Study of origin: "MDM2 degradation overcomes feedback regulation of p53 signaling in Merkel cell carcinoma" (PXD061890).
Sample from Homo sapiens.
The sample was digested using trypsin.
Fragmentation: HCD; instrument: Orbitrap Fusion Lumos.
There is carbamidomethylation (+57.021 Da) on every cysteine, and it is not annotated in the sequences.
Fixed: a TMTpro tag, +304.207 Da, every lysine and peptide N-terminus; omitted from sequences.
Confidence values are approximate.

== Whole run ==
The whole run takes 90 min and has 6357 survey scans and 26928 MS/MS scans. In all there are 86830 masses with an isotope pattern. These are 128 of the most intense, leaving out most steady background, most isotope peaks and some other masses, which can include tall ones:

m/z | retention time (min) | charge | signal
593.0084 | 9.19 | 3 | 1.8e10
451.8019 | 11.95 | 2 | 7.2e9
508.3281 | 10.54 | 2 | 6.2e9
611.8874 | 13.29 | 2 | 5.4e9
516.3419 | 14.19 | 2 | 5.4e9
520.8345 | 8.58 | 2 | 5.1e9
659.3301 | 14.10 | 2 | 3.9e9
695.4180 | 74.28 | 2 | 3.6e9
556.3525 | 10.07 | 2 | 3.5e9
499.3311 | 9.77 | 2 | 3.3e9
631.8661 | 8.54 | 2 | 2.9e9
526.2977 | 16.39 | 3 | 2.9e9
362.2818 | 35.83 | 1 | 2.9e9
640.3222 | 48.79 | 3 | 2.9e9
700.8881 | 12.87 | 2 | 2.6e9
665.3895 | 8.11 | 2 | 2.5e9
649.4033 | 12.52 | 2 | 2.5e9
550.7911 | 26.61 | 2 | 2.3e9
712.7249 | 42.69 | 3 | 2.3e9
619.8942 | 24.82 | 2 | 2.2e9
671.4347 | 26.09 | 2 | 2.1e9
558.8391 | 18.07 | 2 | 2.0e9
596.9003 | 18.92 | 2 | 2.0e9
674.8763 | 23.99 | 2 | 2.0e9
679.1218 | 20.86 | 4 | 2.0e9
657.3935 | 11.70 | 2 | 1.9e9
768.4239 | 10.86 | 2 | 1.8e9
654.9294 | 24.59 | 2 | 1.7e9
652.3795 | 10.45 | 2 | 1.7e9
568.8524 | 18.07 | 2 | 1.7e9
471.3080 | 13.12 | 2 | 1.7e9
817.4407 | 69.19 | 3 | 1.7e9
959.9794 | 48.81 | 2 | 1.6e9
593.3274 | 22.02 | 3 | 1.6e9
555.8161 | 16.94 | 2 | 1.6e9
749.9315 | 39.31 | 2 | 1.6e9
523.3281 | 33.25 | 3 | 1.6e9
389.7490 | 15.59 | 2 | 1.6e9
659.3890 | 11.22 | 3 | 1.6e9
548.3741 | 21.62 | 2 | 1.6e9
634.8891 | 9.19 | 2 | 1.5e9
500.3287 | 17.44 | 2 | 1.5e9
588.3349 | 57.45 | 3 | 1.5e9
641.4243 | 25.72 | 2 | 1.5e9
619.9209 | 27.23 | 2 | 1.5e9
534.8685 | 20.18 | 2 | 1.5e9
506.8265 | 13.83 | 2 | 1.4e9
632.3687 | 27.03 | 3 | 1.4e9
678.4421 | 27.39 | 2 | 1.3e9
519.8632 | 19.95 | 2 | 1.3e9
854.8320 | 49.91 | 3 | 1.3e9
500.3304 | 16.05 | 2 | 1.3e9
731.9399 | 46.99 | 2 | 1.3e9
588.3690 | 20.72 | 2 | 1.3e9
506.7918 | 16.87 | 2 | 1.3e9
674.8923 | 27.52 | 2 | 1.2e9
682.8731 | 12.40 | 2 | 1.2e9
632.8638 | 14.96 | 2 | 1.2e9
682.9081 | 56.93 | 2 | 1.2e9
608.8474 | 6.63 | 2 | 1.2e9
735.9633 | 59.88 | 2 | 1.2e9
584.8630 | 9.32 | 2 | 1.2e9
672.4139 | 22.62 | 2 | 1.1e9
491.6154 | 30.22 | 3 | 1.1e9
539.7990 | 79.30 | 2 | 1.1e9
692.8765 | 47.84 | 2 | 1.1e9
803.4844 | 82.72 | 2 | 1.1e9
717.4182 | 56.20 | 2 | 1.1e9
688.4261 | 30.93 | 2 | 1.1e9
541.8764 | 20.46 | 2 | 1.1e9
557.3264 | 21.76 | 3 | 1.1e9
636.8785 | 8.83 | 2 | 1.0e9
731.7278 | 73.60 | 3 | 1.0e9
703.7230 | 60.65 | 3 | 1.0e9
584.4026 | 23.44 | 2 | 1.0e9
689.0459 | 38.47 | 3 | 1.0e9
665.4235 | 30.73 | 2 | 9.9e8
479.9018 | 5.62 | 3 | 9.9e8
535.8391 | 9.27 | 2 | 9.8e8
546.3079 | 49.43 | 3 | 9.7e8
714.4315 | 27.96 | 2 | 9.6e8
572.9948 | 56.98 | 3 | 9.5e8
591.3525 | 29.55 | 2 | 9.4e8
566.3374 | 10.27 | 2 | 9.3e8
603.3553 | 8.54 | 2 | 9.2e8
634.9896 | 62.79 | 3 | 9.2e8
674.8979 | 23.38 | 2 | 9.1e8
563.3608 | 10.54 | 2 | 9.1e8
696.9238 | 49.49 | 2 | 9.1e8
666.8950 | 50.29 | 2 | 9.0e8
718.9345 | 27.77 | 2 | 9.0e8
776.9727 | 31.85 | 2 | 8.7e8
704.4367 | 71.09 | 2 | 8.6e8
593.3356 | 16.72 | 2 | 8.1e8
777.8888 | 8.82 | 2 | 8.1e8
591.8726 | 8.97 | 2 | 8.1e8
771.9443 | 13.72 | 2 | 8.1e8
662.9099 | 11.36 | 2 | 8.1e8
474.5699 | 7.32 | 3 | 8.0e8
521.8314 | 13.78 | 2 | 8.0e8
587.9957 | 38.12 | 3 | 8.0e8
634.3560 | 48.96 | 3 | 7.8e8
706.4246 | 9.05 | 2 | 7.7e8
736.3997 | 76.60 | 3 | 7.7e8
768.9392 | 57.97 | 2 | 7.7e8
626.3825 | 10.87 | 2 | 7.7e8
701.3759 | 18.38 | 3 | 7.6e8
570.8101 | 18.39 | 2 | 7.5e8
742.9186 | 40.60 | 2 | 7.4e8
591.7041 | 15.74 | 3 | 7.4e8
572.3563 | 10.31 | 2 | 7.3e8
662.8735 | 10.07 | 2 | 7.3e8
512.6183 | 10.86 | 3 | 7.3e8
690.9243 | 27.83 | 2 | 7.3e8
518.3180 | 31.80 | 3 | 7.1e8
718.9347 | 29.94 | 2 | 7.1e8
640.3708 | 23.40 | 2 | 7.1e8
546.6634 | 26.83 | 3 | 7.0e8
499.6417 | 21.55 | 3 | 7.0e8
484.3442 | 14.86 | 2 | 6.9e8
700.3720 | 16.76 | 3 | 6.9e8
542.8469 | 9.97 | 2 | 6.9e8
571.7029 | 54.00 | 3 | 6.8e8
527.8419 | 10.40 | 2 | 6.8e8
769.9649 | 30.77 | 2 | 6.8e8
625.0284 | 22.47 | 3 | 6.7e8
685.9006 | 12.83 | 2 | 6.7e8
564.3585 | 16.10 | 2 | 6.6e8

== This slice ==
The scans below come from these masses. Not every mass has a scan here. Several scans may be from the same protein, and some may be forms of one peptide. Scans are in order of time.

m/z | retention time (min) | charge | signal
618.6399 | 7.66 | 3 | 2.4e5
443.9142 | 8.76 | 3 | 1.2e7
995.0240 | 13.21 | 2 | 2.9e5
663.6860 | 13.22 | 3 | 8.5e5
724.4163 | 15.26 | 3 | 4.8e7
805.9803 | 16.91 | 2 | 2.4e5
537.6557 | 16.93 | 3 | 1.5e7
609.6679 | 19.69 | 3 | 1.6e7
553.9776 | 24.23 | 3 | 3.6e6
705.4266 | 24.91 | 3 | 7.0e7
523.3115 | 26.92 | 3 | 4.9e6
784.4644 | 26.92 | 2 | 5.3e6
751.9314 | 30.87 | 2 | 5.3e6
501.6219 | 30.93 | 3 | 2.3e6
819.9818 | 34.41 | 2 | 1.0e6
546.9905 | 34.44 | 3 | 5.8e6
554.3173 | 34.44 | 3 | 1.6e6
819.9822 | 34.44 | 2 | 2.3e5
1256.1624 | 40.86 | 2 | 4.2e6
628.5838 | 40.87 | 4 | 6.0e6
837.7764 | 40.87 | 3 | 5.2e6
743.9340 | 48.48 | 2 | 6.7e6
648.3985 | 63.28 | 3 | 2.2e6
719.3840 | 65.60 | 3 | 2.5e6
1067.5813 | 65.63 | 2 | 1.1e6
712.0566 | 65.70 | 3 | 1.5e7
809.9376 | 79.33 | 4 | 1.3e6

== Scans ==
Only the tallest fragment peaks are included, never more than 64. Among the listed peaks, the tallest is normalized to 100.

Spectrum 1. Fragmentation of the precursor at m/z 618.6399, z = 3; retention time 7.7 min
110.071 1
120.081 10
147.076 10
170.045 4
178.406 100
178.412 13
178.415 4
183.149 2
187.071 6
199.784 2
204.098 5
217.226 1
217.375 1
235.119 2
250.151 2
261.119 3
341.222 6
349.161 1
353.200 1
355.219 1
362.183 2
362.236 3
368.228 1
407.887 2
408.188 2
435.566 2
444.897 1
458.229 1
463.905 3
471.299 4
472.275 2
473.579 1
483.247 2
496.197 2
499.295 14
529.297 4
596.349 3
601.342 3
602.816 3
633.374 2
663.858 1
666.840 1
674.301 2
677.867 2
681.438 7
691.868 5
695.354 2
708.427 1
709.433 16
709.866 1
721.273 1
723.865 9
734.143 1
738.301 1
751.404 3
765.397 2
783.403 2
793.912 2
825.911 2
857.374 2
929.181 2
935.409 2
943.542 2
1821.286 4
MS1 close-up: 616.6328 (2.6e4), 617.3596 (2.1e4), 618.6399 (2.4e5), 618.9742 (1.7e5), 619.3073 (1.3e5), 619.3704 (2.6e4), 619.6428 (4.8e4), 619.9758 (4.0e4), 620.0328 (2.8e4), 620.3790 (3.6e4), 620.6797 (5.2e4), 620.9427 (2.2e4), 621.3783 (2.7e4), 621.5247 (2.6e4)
What it could be: {"GHPIPHGGM[+15.9949]QGGFGGQ": 0.99}
Explained peaks:
b_4+	709.433
b_2+	499.295
immonium F	120.081
y_1+	147.076
b_12++	723.865
a_4+	681.438
y_2-NH3+	187.071
y_2+	204.098
b_8++	529.297
a_2+	471.299
b_9++	602.816
b_1+	362.236
y_3+	261.119
b_3+	596.349
b_6++	472.275
b_2++	250.151
internal PHGGM[+15.9949]	496.197
b_11++	695.354
y_4+	408.188
b_6+	943.542
b_14++	825.911
b_4++	355.219
immonium H	110.071
b_10++	666.840
internal PHGG	349.161

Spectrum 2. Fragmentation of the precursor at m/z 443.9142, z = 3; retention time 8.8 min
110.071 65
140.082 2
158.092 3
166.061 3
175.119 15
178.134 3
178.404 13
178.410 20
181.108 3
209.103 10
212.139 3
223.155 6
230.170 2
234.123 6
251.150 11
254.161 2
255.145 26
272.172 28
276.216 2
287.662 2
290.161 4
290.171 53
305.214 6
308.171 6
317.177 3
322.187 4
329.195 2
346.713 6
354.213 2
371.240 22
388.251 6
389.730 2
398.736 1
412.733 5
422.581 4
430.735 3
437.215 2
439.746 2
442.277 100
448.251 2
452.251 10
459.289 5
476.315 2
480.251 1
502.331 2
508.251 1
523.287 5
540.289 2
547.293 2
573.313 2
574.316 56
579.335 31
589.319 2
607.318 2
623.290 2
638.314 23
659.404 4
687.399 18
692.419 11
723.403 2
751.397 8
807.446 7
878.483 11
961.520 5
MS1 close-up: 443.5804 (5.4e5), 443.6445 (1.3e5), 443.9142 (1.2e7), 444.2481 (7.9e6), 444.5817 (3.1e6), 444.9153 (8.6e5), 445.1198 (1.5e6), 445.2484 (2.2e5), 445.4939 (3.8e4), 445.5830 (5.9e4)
What it could be: {"M[+15.9949]ADLHAVPR": 0.99}
Explained peaks:
y_4+	442.277
immonium H	110.071
b_3-CH4SO+	574.316
y_5++	290.171
y_5+	579.335
y_2+	272.172
y_2-NH3+	255.145
b_3+	638.314
y_3+	371.240
b_4-CH4SO+	687.399
y_1+	175.119
y_6+	692.419
y_8+	878.483
internal LH	251.150
internal HA	209.103
b_1+	452.251
b_4+	751.397
y_7+	807.446
y_6++	346.713
cleaved tag	305.214
internal LH-CO	223.155
internal HAV	308.171
b_2-CH4SO+	459.289
b_2+	523.287
precursor-CH4SO+++	422.581
internal LHA	322.187
internal HA-CO	181.108
y_1-NH3+	158.092
y_8-H2O++	430.735
a_4+	723.403
internal ADLH	437.215
y_3-NH3+	354.213
y_8++	439.746
y_2-H2O+	254.161
b_6++	480.251

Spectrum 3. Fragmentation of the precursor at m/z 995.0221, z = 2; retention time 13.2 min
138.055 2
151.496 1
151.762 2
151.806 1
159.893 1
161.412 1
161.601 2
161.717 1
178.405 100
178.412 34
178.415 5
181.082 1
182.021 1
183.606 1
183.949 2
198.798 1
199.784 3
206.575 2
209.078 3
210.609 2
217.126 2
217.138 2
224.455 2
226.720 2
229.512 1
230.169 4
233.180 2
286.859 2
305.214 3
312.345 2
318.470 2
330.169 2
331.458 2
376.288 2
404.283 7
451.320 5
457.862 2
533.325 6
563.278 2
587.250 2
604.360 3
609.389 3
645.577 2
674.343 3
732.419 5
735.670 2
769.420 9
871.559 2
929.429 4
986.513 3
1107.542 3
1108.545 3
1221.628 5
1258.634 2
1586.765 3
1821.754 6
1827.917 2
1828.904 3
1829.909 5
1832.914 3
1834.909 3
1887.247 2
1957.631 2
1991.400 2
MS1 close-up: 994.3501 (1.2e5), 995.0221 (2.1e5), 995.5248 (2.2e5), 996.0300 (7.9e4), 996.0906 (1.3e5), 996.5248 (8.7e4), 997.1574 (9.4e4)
What it could be: {"VEAQSCQLCGTK": 0.99}
Explained peaks:
y_4+	769.420
b_1+	404.283
b_2+	533.325
b_4+	732.419
y_1+	451.320
cleaved tag	305.214
b_3+	604.360
y_3+	609.389
b_7+ isotope	1108.545
precursor-NH3++	986.513
b_7+	1107.542
a_1+	376.288

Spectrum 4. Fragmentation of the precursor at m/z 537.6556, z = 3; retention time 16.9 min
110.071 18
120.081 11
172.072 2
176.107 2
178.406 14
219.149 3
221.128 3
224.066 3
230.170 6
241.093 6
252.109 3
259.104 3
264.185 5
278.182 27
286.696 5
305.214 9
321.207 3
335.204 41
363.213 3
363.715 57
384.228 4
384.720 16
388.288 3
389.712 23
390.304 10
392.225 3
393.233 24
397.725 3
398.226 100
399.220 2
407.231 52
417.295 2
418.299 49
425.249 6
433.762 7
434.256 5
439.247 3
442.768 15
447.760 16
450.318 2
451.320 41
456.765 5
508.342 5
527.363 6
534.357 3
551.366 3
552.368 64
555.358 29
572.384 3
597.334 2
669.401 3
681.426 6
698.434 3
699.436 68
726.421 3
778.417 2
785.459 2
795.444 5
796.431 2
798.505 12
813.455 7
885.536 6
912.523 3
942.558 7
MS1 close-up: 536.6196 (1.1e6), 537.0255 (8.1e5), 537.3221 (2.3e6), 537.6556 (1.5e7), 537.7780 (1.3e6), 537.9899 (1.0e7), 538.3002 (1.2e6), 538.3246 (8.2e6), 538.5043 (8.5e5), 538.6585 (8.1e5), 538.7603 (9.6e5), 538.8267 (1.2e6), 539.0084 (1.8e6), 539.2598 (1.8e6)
What it could be: {"IHNGSVFTK": 0.99}
Explained peaks:
b_5-H2O++	398.226
y_3+	699.436
y_2+	552.368
b_4++	363.715
b_5++	407.231
b_1+	418.299
y_1+	451.320
b_3++	335.204
b_2+	555.358
b_2++	278.182
immonium H	110.071
b_6-H2O++	447.760
y_4+	798.505
immonium F	120.081
a_1+	390.304
cleaved tag	305.214
y_6+	942.558
b_5+	813.455
internal NGS-H2O	241.093
y_5+	885.536
y_3-H2O+	681.426
a_2+	527.363
b_5-H2O+	795.444
b_6++	456.765
b_3+	669.401
internal HN	252.109
b_6+	912.523
b_4+	726.421
internal NGS	259.104
y_2-H2O+	534.357
b_5-NH3+	796.431
y_8++	597.334
internal NG	172.072
a_5+	785.459

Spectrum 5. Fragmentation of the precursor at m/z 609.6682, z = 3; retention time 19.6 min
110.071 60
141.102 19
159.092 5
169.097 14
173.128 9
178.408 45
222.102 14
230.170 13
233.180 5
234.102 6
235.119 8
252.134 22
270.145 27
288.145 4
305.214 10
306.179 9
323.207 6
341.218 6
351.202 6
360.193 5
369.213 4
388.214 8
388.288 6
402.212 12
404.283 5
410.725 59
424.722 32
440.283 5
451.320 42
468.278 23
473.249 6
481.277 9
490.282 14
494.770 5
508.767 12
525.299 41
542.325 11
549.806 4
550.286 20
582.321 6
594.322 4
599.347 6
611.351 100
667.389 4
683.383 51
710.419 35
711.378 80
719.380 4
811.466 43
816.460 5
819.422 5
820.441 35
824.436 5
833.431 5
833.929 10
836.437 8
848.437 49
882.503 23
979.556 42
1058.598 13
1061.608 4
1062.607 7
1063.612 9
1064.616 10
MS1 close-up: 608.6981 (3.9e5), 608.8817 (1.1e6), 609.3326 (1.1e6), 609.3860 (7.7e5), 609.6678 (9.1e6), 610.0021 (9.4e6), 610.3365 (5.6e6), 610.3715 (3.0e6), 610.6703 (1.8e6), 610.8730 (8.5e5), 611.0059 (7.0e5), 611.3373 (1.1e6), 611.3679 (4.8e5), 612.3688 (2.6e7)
What it could be: {"YGWHPATVCK": 0.99}
Explained peaks:
y_2+	611.351
b_3+	711.378
immonium H	110.071
a_3+	683.383
b_4+	848.437
y_4+	811.466
y_1+	451.320
y_6+	979.556
b_2+	525.299
y_3+	710.419
a_4+	820.441
b_4++	424.722
internal PAT	270.145
y_5+	882.503
b_1+	468.278
internal PAT-H2O	252.134
b_7-H2O++	550.286
internal PA-CO	141.102
internal PA	169.097
y_6++	490.282
b_6++	508.767
cleaved tag	305.214
y_6-H2O++	481.277
y_2++	306.179
internal HP	235.119
b_5++	473.249
immonium W	159.092
a_1+	440.283
y_2-NH3+	594.322
internal PATV	369.213
y_7-H2O++	549.806

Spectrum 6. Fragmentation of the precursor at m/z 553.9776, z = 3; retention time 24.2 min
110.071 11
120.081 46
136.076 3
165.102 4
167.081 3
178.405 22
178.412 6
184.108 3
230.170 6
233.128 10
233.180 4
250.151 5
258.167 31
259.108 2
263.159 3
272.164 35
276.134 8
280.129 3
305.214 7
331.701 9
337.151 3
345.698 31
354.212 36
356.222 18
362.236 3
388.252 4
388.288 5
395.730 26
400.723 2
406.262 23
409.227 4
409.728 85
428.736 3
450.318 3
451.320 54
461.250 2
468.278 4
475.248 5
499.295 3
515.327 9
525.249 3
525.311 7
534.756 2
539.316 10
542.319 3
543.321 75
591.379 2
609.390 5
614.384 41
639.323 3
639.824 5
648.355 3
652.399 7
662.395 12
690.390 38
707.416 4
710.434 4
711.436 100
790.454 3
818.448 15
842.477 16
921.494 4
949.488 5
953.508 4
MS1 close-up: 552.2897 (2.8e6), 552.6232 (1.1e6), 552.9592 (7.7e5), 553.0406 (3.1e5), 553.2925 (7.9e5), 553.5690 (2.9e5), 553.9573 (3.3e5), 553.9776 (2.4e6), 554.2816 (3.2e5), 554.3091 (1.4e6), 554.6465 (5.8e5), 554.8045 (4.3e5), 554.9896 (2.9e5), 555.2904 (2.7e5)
What it could be: {"THFQMPYK": 0.99}
Explained peaks:
y_3+	711.436
b_4++	409.728
b_2+	543.321
y_1+	451.320
immonium F	120.081
y_2+	614.384
b_3+	690.390
b_2++	272.164
b_3++	345.698
b_1+	406.262
y_3++	356.222
y_4+	842.477
b_4+	818.448
a_3+	662.395
immonium H	110.071
a_2+	515.327
internal FQ	276.134
cleaved tag	305.214
b_2-H2O+	525.311
b_5++	475.248
b_5+	949.488
y_5-NH3+	953.508
a_5+	921.494
b_2-H2O++	263.159
a_4+	790.454
immonium Y	136.076
b_4-H2O++	400.723

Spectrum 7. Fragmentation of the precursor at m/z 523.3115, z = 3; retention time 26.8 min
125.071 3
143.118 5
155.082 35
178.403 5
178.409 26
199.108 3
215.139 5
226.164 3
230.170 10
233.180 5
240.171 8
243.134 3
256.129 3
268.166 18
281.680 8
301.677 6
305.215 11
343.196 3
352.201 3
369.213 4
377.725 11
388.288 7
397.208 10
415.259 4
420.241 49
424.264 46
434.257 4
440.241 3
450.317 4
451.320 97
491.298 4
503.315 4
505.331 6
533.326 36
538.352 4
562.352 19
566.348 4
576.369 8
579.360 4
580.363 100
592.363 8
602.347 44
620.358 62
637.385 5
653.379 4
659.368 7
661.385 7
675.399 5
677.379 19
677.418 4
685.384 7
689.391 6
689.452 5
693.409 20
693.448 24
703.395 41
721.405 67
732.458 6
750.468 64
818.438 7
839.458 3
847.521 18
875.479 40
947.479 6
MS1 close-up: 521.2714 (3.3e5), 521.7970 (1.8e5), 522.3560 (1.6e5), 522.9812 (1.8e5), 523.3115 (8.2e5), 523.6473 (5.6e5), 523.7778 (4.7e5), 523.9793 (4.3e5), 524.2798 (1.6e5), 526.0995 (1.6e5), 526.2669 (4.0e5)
What it could be: {"DLSTPGLEK": 0.99}
Explained peaks:
y_2+	580.363
y_1+	451.320
b_4+	721.405
y_4+	750.468
b_3+	620.358
b_1+	420.241
y_5++	424.264
b_3-H2O+	602.347
b_4-H2O+	703.395
b_6+	875.479
b_2+	533.326
internal PG	155.082
y_3+	693.448
a_4+	693.409
y_2-H2O+	562.352
internal PGL	268.166
y_5+	847.521
cleaved tag	305.215
internal PGLE	397.208
y_2-H2O++	281.680
a_3+	592.363
a_2+	505.331
y_4-H2O+	732.458
internal LE-CO	215.139
internal TPGL	369.213
y_5-H2O++	415.259
internal LE	243.134
internal TP	199.108
internal TPG	256.129
y_1++	226.164

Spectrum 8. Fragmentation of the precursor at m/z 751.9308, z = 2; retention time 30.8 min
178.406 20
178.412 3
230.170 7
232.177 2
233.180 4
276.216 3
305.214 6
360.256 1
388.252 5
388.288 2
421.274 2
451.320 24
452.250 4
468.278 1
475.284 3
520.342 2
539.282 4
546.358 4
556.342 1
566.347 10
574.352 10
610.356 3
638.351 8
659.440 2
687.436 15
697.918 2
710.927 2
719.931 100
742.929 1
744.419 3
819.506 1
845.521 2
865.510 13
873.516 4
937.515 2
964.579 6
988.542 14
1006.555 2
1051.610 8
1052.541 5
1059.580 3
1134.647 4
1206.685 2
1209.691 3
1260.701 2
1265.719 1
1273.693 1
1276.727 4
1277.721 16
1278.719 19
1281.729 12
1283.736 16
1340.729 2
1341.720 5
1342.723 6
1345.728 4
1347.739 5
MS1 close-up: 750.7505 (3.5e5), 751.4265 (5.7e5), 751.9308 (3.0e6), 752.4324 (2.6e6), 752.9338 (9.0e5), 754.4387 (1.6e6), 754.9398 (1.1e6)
What it could be: {"M[+15.9949]SVIWDK": 0.98}
Explained peaks:
precursor-CH4SO++	719.931
y_1+	451.320
b_4-CH4SO+	687.436
b_6-CH4SO+	988.542
y_4+	865.510
b_3-CH4SO+	574.352
y_2+	566.347
y_6+	1051.610
b_3+	638.351
cleaved tag	305.214
y_5+	964.579
b_6+	1052.541
b_5-CH4SO+	873.516
b_1+	452.250
b_2+	539.282
b_2-CH4SO+	475.284
a_3+	610.356
b_5+	937.515
precursor-H2O++	742.929

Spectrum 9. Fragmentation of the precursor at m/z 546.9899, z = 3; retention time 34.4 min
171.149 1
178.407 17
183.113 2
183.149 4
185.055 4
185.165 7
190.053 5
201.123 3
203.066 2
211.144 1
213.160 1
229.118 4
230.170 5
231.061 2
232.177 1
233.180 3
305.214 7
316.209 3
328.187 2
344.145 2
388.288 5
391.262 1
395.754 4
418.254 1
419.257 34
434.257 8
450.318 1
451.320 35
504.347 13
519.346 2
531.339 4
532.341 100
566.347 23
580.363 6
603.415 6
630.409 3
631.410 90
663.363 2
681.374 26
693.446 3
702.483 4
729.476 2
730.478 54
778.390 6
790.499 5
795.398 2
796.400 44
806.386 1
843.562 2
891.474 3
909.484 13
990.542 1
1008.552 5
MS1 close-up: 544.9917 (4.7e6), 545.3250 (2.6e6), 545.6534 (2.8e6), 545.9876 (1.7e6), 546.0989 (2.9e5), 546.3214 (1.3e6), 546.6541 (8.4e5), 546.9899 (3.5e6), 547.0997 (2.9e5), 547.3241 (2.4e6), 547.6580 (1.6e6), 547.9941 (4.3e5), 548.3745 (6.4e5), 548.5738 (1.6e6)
What it could be: {"NIVVIDDDK": 0.99}
Explained peaks:
b_2+	532.341
b_3+	631.410
b_4+	730.478
y_4+	796.400
y_1+	451.320
b_1+	419.257
y_3+	681.374
y_2+	566.347
y_5+	909.484
a_2+	504.347
internal IV-CO	185.165
cleaved tag	305.214
a_3+	603.415
y_4-H2O+	778.390
y_6+	1008.552
internal ID	229.118
a_4+	702.483
internal ID-CO	201.123
y_5-H2O+	891.474
b_5+	843.562
internal DD-CO	203.066
internal DD	231.061
internal VID	328.187
internal IDD	344.145
y_3-H2O+	663.363
a_1+	391.262
y_6-H2O+	990.542
internal IV	213.160

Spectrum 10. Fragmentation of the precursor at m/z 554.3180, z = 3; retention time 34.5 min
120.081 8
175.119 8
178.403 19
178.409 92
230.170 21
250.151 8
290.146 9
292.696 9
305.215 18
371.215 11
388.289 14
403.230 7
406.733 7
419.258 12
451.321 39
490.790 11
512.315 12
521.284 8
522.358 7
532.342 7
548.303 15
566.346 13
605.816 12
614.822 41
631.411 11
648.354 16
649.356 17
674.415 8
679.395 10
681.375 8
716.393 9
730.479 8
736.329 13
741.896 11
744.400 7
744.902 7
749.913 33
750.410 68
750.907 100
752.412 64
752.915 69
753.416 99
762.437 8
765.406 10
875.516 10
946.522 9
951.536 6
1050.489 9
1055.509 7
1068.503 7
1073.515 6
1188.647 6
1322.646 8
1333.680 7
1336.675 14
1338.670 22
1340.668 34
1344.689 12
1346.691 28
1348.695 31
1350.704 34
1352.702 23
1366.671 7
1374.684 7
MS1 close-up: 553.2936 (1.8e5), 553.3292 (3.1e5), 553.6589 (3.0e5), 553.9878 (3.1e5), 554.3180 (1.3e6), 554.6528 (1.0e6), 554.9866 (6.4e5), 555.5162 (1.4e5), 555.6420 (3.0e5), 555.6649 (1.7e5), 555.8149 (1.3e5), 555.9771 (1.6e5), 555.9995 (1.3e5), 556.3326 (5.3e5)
What it could be: {"NIVVIDDDK with a sodium ion in place of a proton (+21.982 Da); the site is not settled": 0.40}
Explained peaks:
y_1+	451.321
cleaved tag	305.215
y_2+	566.346
b_1+	419.258
b_3+	631.411
y_3+	681.375
b_4+	730.479
b_2+	532.342

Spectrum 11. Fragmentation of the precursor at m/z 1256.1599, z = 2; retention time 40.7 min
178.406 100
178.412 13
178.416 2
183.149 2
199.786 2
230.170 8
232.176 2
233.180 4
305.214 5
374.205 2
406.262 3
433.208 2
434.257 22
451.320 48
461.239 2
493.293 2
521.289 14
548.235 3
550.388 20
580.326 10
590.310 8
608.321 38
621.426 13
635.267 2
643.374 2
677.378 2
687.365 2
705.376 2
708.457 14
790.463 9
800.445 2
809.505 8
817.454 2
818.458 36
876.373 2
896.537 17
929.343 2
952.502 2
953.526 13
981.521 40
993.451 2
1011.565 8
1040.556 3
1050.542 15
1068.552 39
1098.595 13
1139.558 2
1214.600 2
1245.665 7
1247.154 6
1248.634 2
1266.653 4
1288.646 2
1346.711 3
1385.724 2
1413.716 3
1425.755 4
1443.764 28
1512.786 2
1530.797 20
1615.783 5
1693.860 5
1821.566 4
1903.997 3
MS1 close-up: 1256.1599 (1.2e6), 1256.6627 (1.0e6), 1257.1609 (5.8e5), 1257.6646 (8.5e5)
What it could be: {"ESSPLYSPTFSDSTSAVK": 0.99}
Explained peaks:
y_1+	451.320
b_6+	981.521
b_7+	1068.552
b_3+	608.321
b_5+	818.458
y_11+	1443.764
b_1+	434.257
y_2+	550.388
y_12+	1530.797
y_6+	896.537
b_7-H2O+	1050.542
y_4+	708.457
b_2+	521.289
a_6+	953.526
y_8+	1098.595
y_3+	621.426
a_3+	580.326
a_5+	790.463
y_7+	1011.565
y_5+	809.505
b_3-H2O+	590.310
y_9+	1245.665
precursor-H2O++	1247.154
cleaved tag	305.214
y_13+	1693.860
b_12+	1615.783
b_9+	1266.653
y_11-H2O+	1425.755
a_1+	406.262
y_10+	1346.711
b_10+	1413.716
a_7+	1040.556
y_15+	1903.997
internal PTFSD	548.235
internal SPLY	461.239
internal SPTF	433.208
y_15++	952.502
b_4-H2O+	687.365
b_4+	705.376
a_2+	493.293
internal PTFSDS	635.267
b_5-H2O+	800.445
a_10+	1385.724
internal PLY	374.205
b_9-H2O+	1248.634
y_12-H2O+	1512.786
a_4+	677.378

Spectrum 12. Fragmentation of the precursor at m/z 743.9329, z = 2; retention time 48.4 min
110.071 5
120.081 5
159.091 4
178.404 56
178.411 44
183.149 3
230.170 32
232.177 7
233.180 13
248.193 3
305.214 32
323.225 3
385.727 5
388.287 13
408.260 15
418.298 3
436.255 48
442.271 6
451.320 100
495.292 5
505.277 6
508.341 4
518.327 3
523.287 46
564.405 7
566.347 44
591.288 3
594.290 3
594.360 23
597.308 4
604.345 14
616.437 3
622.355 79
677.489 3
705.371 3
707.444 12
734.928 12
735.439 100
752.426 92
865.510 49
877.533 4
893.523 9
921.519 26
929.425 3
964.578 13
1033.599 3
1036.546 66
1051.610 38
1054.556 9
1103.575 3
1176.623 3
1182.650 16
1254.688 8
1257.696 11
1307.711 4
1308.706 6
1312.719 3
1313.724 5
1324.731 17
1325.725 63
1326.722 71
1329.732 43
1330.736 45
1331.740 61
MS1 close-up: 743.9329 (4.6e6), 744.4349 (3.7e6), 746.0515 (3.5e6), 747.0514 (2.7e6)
Relative to scan 8, this peptide measures about 16.00 Da lighter. Recurring here: scan 8's y_1+, y_2+, y_4+, y_5+ and y_6+. Moved by the same mass: scan 8's b_1+ to 436.255, b_2+ to 523.287, b_3+ to 622.355, b_5+ to 921.519, b_6+ to 1036.546.
What it could be: {"MSVIWDK": 0.99}
Explained peaks:
b_4+	735.439
y_1+	451.320
y_3+	752.426
b_3+	622.355
b_6+	1036.546
y_4+	865.510
b_1+	436.255
b_2+	523.287
y_2+	566.347
y_6+	1051.610
cleaved tag	305.214
b_5+	921.519
a_3+	594.360
a_1+	408.260
b_3-H2O+	604.345
y_5+	964.578
precursor-H2O++	734.928
a_4+	707.444
a_5+	893.523
b_2-H2O+	505.277
a_2+	495.292
immonium W	159.091
y_6-H2O+	1033.599

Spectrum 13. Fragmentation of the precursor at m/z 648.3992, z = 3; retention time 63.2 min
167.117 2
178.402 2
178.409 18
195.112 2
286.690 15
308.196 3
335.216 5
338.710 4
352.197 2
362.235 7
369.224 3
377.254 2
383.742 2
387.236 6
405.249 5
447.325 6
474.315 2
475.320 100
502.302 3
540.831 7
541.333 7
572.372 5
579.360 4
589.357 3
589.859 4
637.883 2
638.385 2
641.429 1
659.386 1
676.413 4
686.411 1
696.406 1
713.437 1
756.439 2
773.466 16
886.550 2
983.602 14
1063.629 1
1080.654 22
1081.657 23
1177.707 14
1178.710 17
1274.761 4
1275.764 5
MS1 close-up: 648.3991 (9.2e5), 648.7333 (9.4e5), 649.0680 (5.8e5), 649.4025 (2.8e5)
What it could be: {"GLPPPPPPLPPPLPPR": 0.99}
Explained peaks:
b_2+	475.320
y_10+ isotope	1081.657
y_10+	1080.654
y_11+ isotope	1178.710
y_7+	773.466
y_9+	983.602
y_11+	1177.707
b_1+	362.235
y_10++ isotope	541.333
y_10++	540.831
y_7++	387.236
a_2+	447.325
internal LPPP	405.249
y_12+ isotope	1275.764
b_3+	572.372
y_12+	1274.761
y_6++	338.710
y_6+	676.413
y_5+	579.360
y_11++ isotope	589.859
y_3+	369.224
y_11++	589.357
internal LPP	308.196
internal PPPPL	502.302
y_3-NH3+	352.197
y_12++ isotope	638.385
y_7-NH3+	756.439
y_8+	886.550
internal PP	195.112
internal PP-CO	167.117
y_12++	637.883
y_10-NH3+	1063.629
y_13++	686.411
y_6-NH3+	659.386

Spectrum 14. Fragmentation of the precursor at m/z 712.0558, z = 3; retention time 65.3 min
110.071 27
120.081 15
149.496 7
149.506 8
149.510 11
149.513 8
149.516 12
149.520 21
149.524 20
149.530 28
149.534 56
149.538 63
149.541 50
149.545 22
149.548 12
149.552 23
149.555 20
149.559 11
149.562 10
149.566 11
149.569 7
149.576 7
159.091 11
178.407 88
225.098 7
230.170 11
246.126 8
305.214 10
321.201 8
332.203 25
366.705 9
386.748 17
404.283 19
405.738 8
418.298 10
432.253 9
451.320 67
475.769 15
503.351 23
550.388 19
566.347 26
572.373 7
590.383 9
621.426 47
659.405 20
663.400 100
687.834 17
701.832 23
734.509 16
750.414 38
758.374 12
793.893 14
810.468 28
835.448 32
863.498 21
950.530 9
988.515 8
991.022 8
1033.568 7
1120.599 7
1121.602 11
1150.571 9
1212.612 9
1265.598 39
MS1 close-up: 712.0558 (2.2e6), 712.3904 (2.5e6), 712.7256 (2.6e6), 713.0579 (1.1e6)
What it could be: {"VVSCLSTCIFPDK": 0.99}
Explained peaks:
y_3+	663.400
y_1+	451.320
b_4+	750.414
y_4+	810.468
y_2+	566.347
y_3++	332.203
b_2+	503.351
b_5+	863.498
b_1+	404.283
immonium F	120.081
cleaved tag	305.214
b_3+	590.383
b_6+	950.530
y_4++	405.738
b_7-H2O+	1033.568
b_3-H2O+	572.373

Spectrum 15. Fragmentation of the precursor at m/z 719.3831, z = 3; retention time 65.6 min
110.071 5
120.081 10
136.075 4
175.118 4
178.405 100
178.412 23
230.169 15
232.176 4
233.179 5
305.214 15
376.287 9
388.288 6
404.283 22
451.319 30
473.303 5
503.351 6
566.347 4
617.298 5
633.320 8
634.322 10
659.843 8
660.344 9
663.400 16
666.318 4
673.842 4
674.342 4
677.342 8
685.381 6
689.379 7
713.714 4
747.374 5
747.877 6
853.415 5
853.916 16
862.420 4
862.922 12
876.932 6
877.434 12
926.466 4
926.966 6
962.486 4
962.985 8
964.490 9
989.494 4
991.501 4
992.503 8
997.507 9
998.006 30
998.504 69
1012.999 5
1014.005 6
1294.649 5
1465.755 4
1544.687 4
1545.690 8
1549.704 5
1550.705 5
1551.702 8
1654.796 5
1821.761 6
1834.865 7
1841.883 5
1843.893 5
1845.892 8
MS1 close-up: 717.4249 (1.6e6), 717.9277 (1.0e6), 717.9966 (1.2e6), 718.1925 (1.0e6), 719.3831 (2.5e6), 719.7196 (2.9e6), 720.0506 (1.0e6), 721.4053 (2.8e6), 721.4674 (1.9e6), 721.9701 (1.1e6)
What it could be: unidentified

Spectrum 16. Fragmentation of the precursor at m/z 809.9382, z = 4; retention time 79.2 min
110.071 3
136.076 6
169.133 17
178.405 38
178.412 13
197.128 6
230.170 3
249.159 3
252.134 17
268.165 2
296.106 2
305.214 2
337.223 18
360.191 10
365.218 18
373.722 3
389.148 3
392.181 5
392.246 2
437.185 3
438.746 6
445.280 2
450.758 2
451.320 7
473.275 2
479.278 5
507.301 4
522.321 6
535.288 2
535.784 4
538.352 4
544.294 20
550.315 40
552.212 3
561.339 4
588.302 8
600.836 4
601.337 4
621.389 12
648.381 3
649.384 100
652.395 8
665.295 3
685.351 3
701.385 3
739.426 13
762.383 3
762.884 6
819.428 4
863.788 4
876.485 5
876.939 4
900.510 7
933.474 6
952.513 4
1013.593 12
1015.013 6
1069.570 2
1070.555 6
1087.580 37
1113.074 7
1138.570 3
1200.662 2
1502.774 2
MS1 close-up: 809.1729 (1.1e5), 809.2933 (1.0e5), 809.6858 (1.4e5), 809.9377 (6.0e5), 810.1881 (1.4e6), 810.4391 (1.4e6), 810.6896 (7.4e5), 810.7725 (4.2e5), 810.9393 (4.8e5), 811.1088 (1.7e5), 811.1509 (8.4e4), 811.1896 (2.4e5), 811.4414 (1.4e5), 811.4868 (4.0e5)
What it could be: {"SSAVPPGLPVYLDLCYIPNHSNSK": 0.99}
Explained peaks:
b_4+	649.384
b_3+	550.315
y_7+	1087.580
y_7++	544.294
internal AVPP	365.218
internal PPG	252.134
internal VP-CO	169.133
y_4+	739.426
a_4+	621.389
b_8+	1013.593
internal PVY	360.191
y_3+	652.395
internal PVYLD	588.302
y_1+	451.320
b_7+	900.510
y_5++	438.746
internal VP	197.128
y_7-NH3+	1070.555
immonium Y	136.076
a_3+	522.321
y_10++ isotope	762.884
b_2+	479.278
y_5+	876.485
internal YLD	392.181
y_7-NH3++	535.784
y_2+	538.352
y_8++ isotope	601.337
internal PPGLPV	561.339
y_8++	600.836
internal DLC	389.148
y_10++	762.383
immonium H	110.071
internal PVYLDL	701.385
internal LCY	437.185
internal DLCY	552.212
y_7-H2O++	535.288
y_8+	1200.662
y_7-H2O+	1069.570
internal LPVY	473.275
cleaved tag	305.214
internal AVP	268.165
b_1+	392.246

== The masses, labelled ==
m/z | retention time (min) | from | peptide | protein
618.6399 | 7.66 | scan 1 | GHPIPHGGM[+15.9949]QGGFGGQ | SAFB
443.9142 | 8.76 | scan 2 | M[+15.9949]ADLHAVPR | DPYSL3
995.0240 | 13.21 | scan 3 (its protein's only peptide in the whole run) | VEAQSCQLCGTK | PRDM15 (rests on one peptide)
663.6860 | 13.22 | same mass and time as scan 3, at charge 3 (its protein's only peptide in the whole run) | VEAQSCQLCGTK | PRDM15 (rests on one peptide)
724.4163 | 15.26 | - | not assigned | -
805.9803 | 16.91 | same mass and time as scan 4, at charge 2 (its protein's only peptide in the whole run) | IHNGSVFTK | BRCC3 (rests on one peptide)
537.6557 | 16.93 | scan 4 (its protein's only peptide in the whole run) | IHNGSVFTK | BRCC3 (rests on one peptide)
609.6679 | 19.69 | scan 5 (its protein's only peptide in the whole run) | YGWHPATVCK | SMAD2 (or a close relative) (rests on one peptide)
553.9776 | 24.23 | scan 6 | THFQMPYK | DPYSL3
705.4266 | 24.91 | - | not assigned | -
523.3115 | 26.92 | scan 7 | DLSTPGLEK | MAP1B
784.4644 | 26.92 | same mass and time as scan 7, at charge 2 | DLSTPGLEK | MAP1B
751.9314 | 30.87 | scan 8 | M[+15.9949]SVIWDK | DPYSL3 (or a close relative)
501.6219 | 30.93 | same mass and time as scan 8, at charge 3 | M[+15.9949]SVIWDK | DPYSL3 (or a close relative)
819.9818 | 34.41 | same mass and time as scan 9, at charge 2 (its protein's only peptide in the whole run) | NIVVIDDDK | ELF2 (rests on one peptide)
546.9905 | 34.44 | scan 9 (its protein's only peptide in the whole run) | NIVVIDDDK | ELF2 (rests on one peptide)
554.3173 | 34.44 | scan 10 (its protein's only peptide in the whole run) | NIVVIDDDK and a sodium ion in place of a proton (+21.982 Da), position not fixed by the fragments (only a guess) | ELF2, if the peptide is right (rests on one peptide)
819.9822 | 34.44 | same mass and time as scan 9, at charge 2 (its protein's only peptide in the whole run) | NIVVIDDDK | ELF2 (rests on one peptide)
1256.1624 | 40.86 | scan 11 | ESSPLYSPTFSDSTSAVK | MAP1B
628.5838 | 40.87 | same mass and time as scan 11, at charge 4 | ESSPLYSPTFSDSTSAVK | MAP1B
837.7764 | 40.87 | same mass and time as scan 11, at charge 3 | ESSPLYSPTFSDSTSAVK | MAP1B
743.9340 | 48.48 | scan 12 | MSVIWDK | DPYSL3 (or a close relative)
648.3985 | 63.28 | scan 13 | GLPPPPPPLPPPLPPR | DTX3
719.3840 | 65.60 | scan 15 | not assigned | -
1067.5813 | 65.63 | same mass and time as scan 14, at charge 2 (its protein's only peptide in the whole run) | VVSCLSTCIFPDK | GFUS (rests on one peptide)
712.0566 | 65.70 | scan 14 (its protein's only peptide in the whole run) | VVSCLSTCIFPDK | GFUS (rests on one peptide)
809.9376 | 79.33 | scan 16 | SSAVPPGLPVYLDLCYIPNHSNSK | MAP1B

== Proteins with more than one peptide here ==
- Scans 2, 6, 8 and 12: 3 peptides of Dihydropyrimidinase-related protein 3 (DPYSL3, Q14195). These scans cover residues 74-81, 362-368 and 488-496 of its 570 residues. 1 of the peptides could also come from a close relative.
- Scans 7, 11 and 16: 3 peptides of Microtubule-associated protein 1B (MAP1B, P46821). These scans cover residues 1791-1808, 1850-1858 and 2347-2370 of its 2468 residues.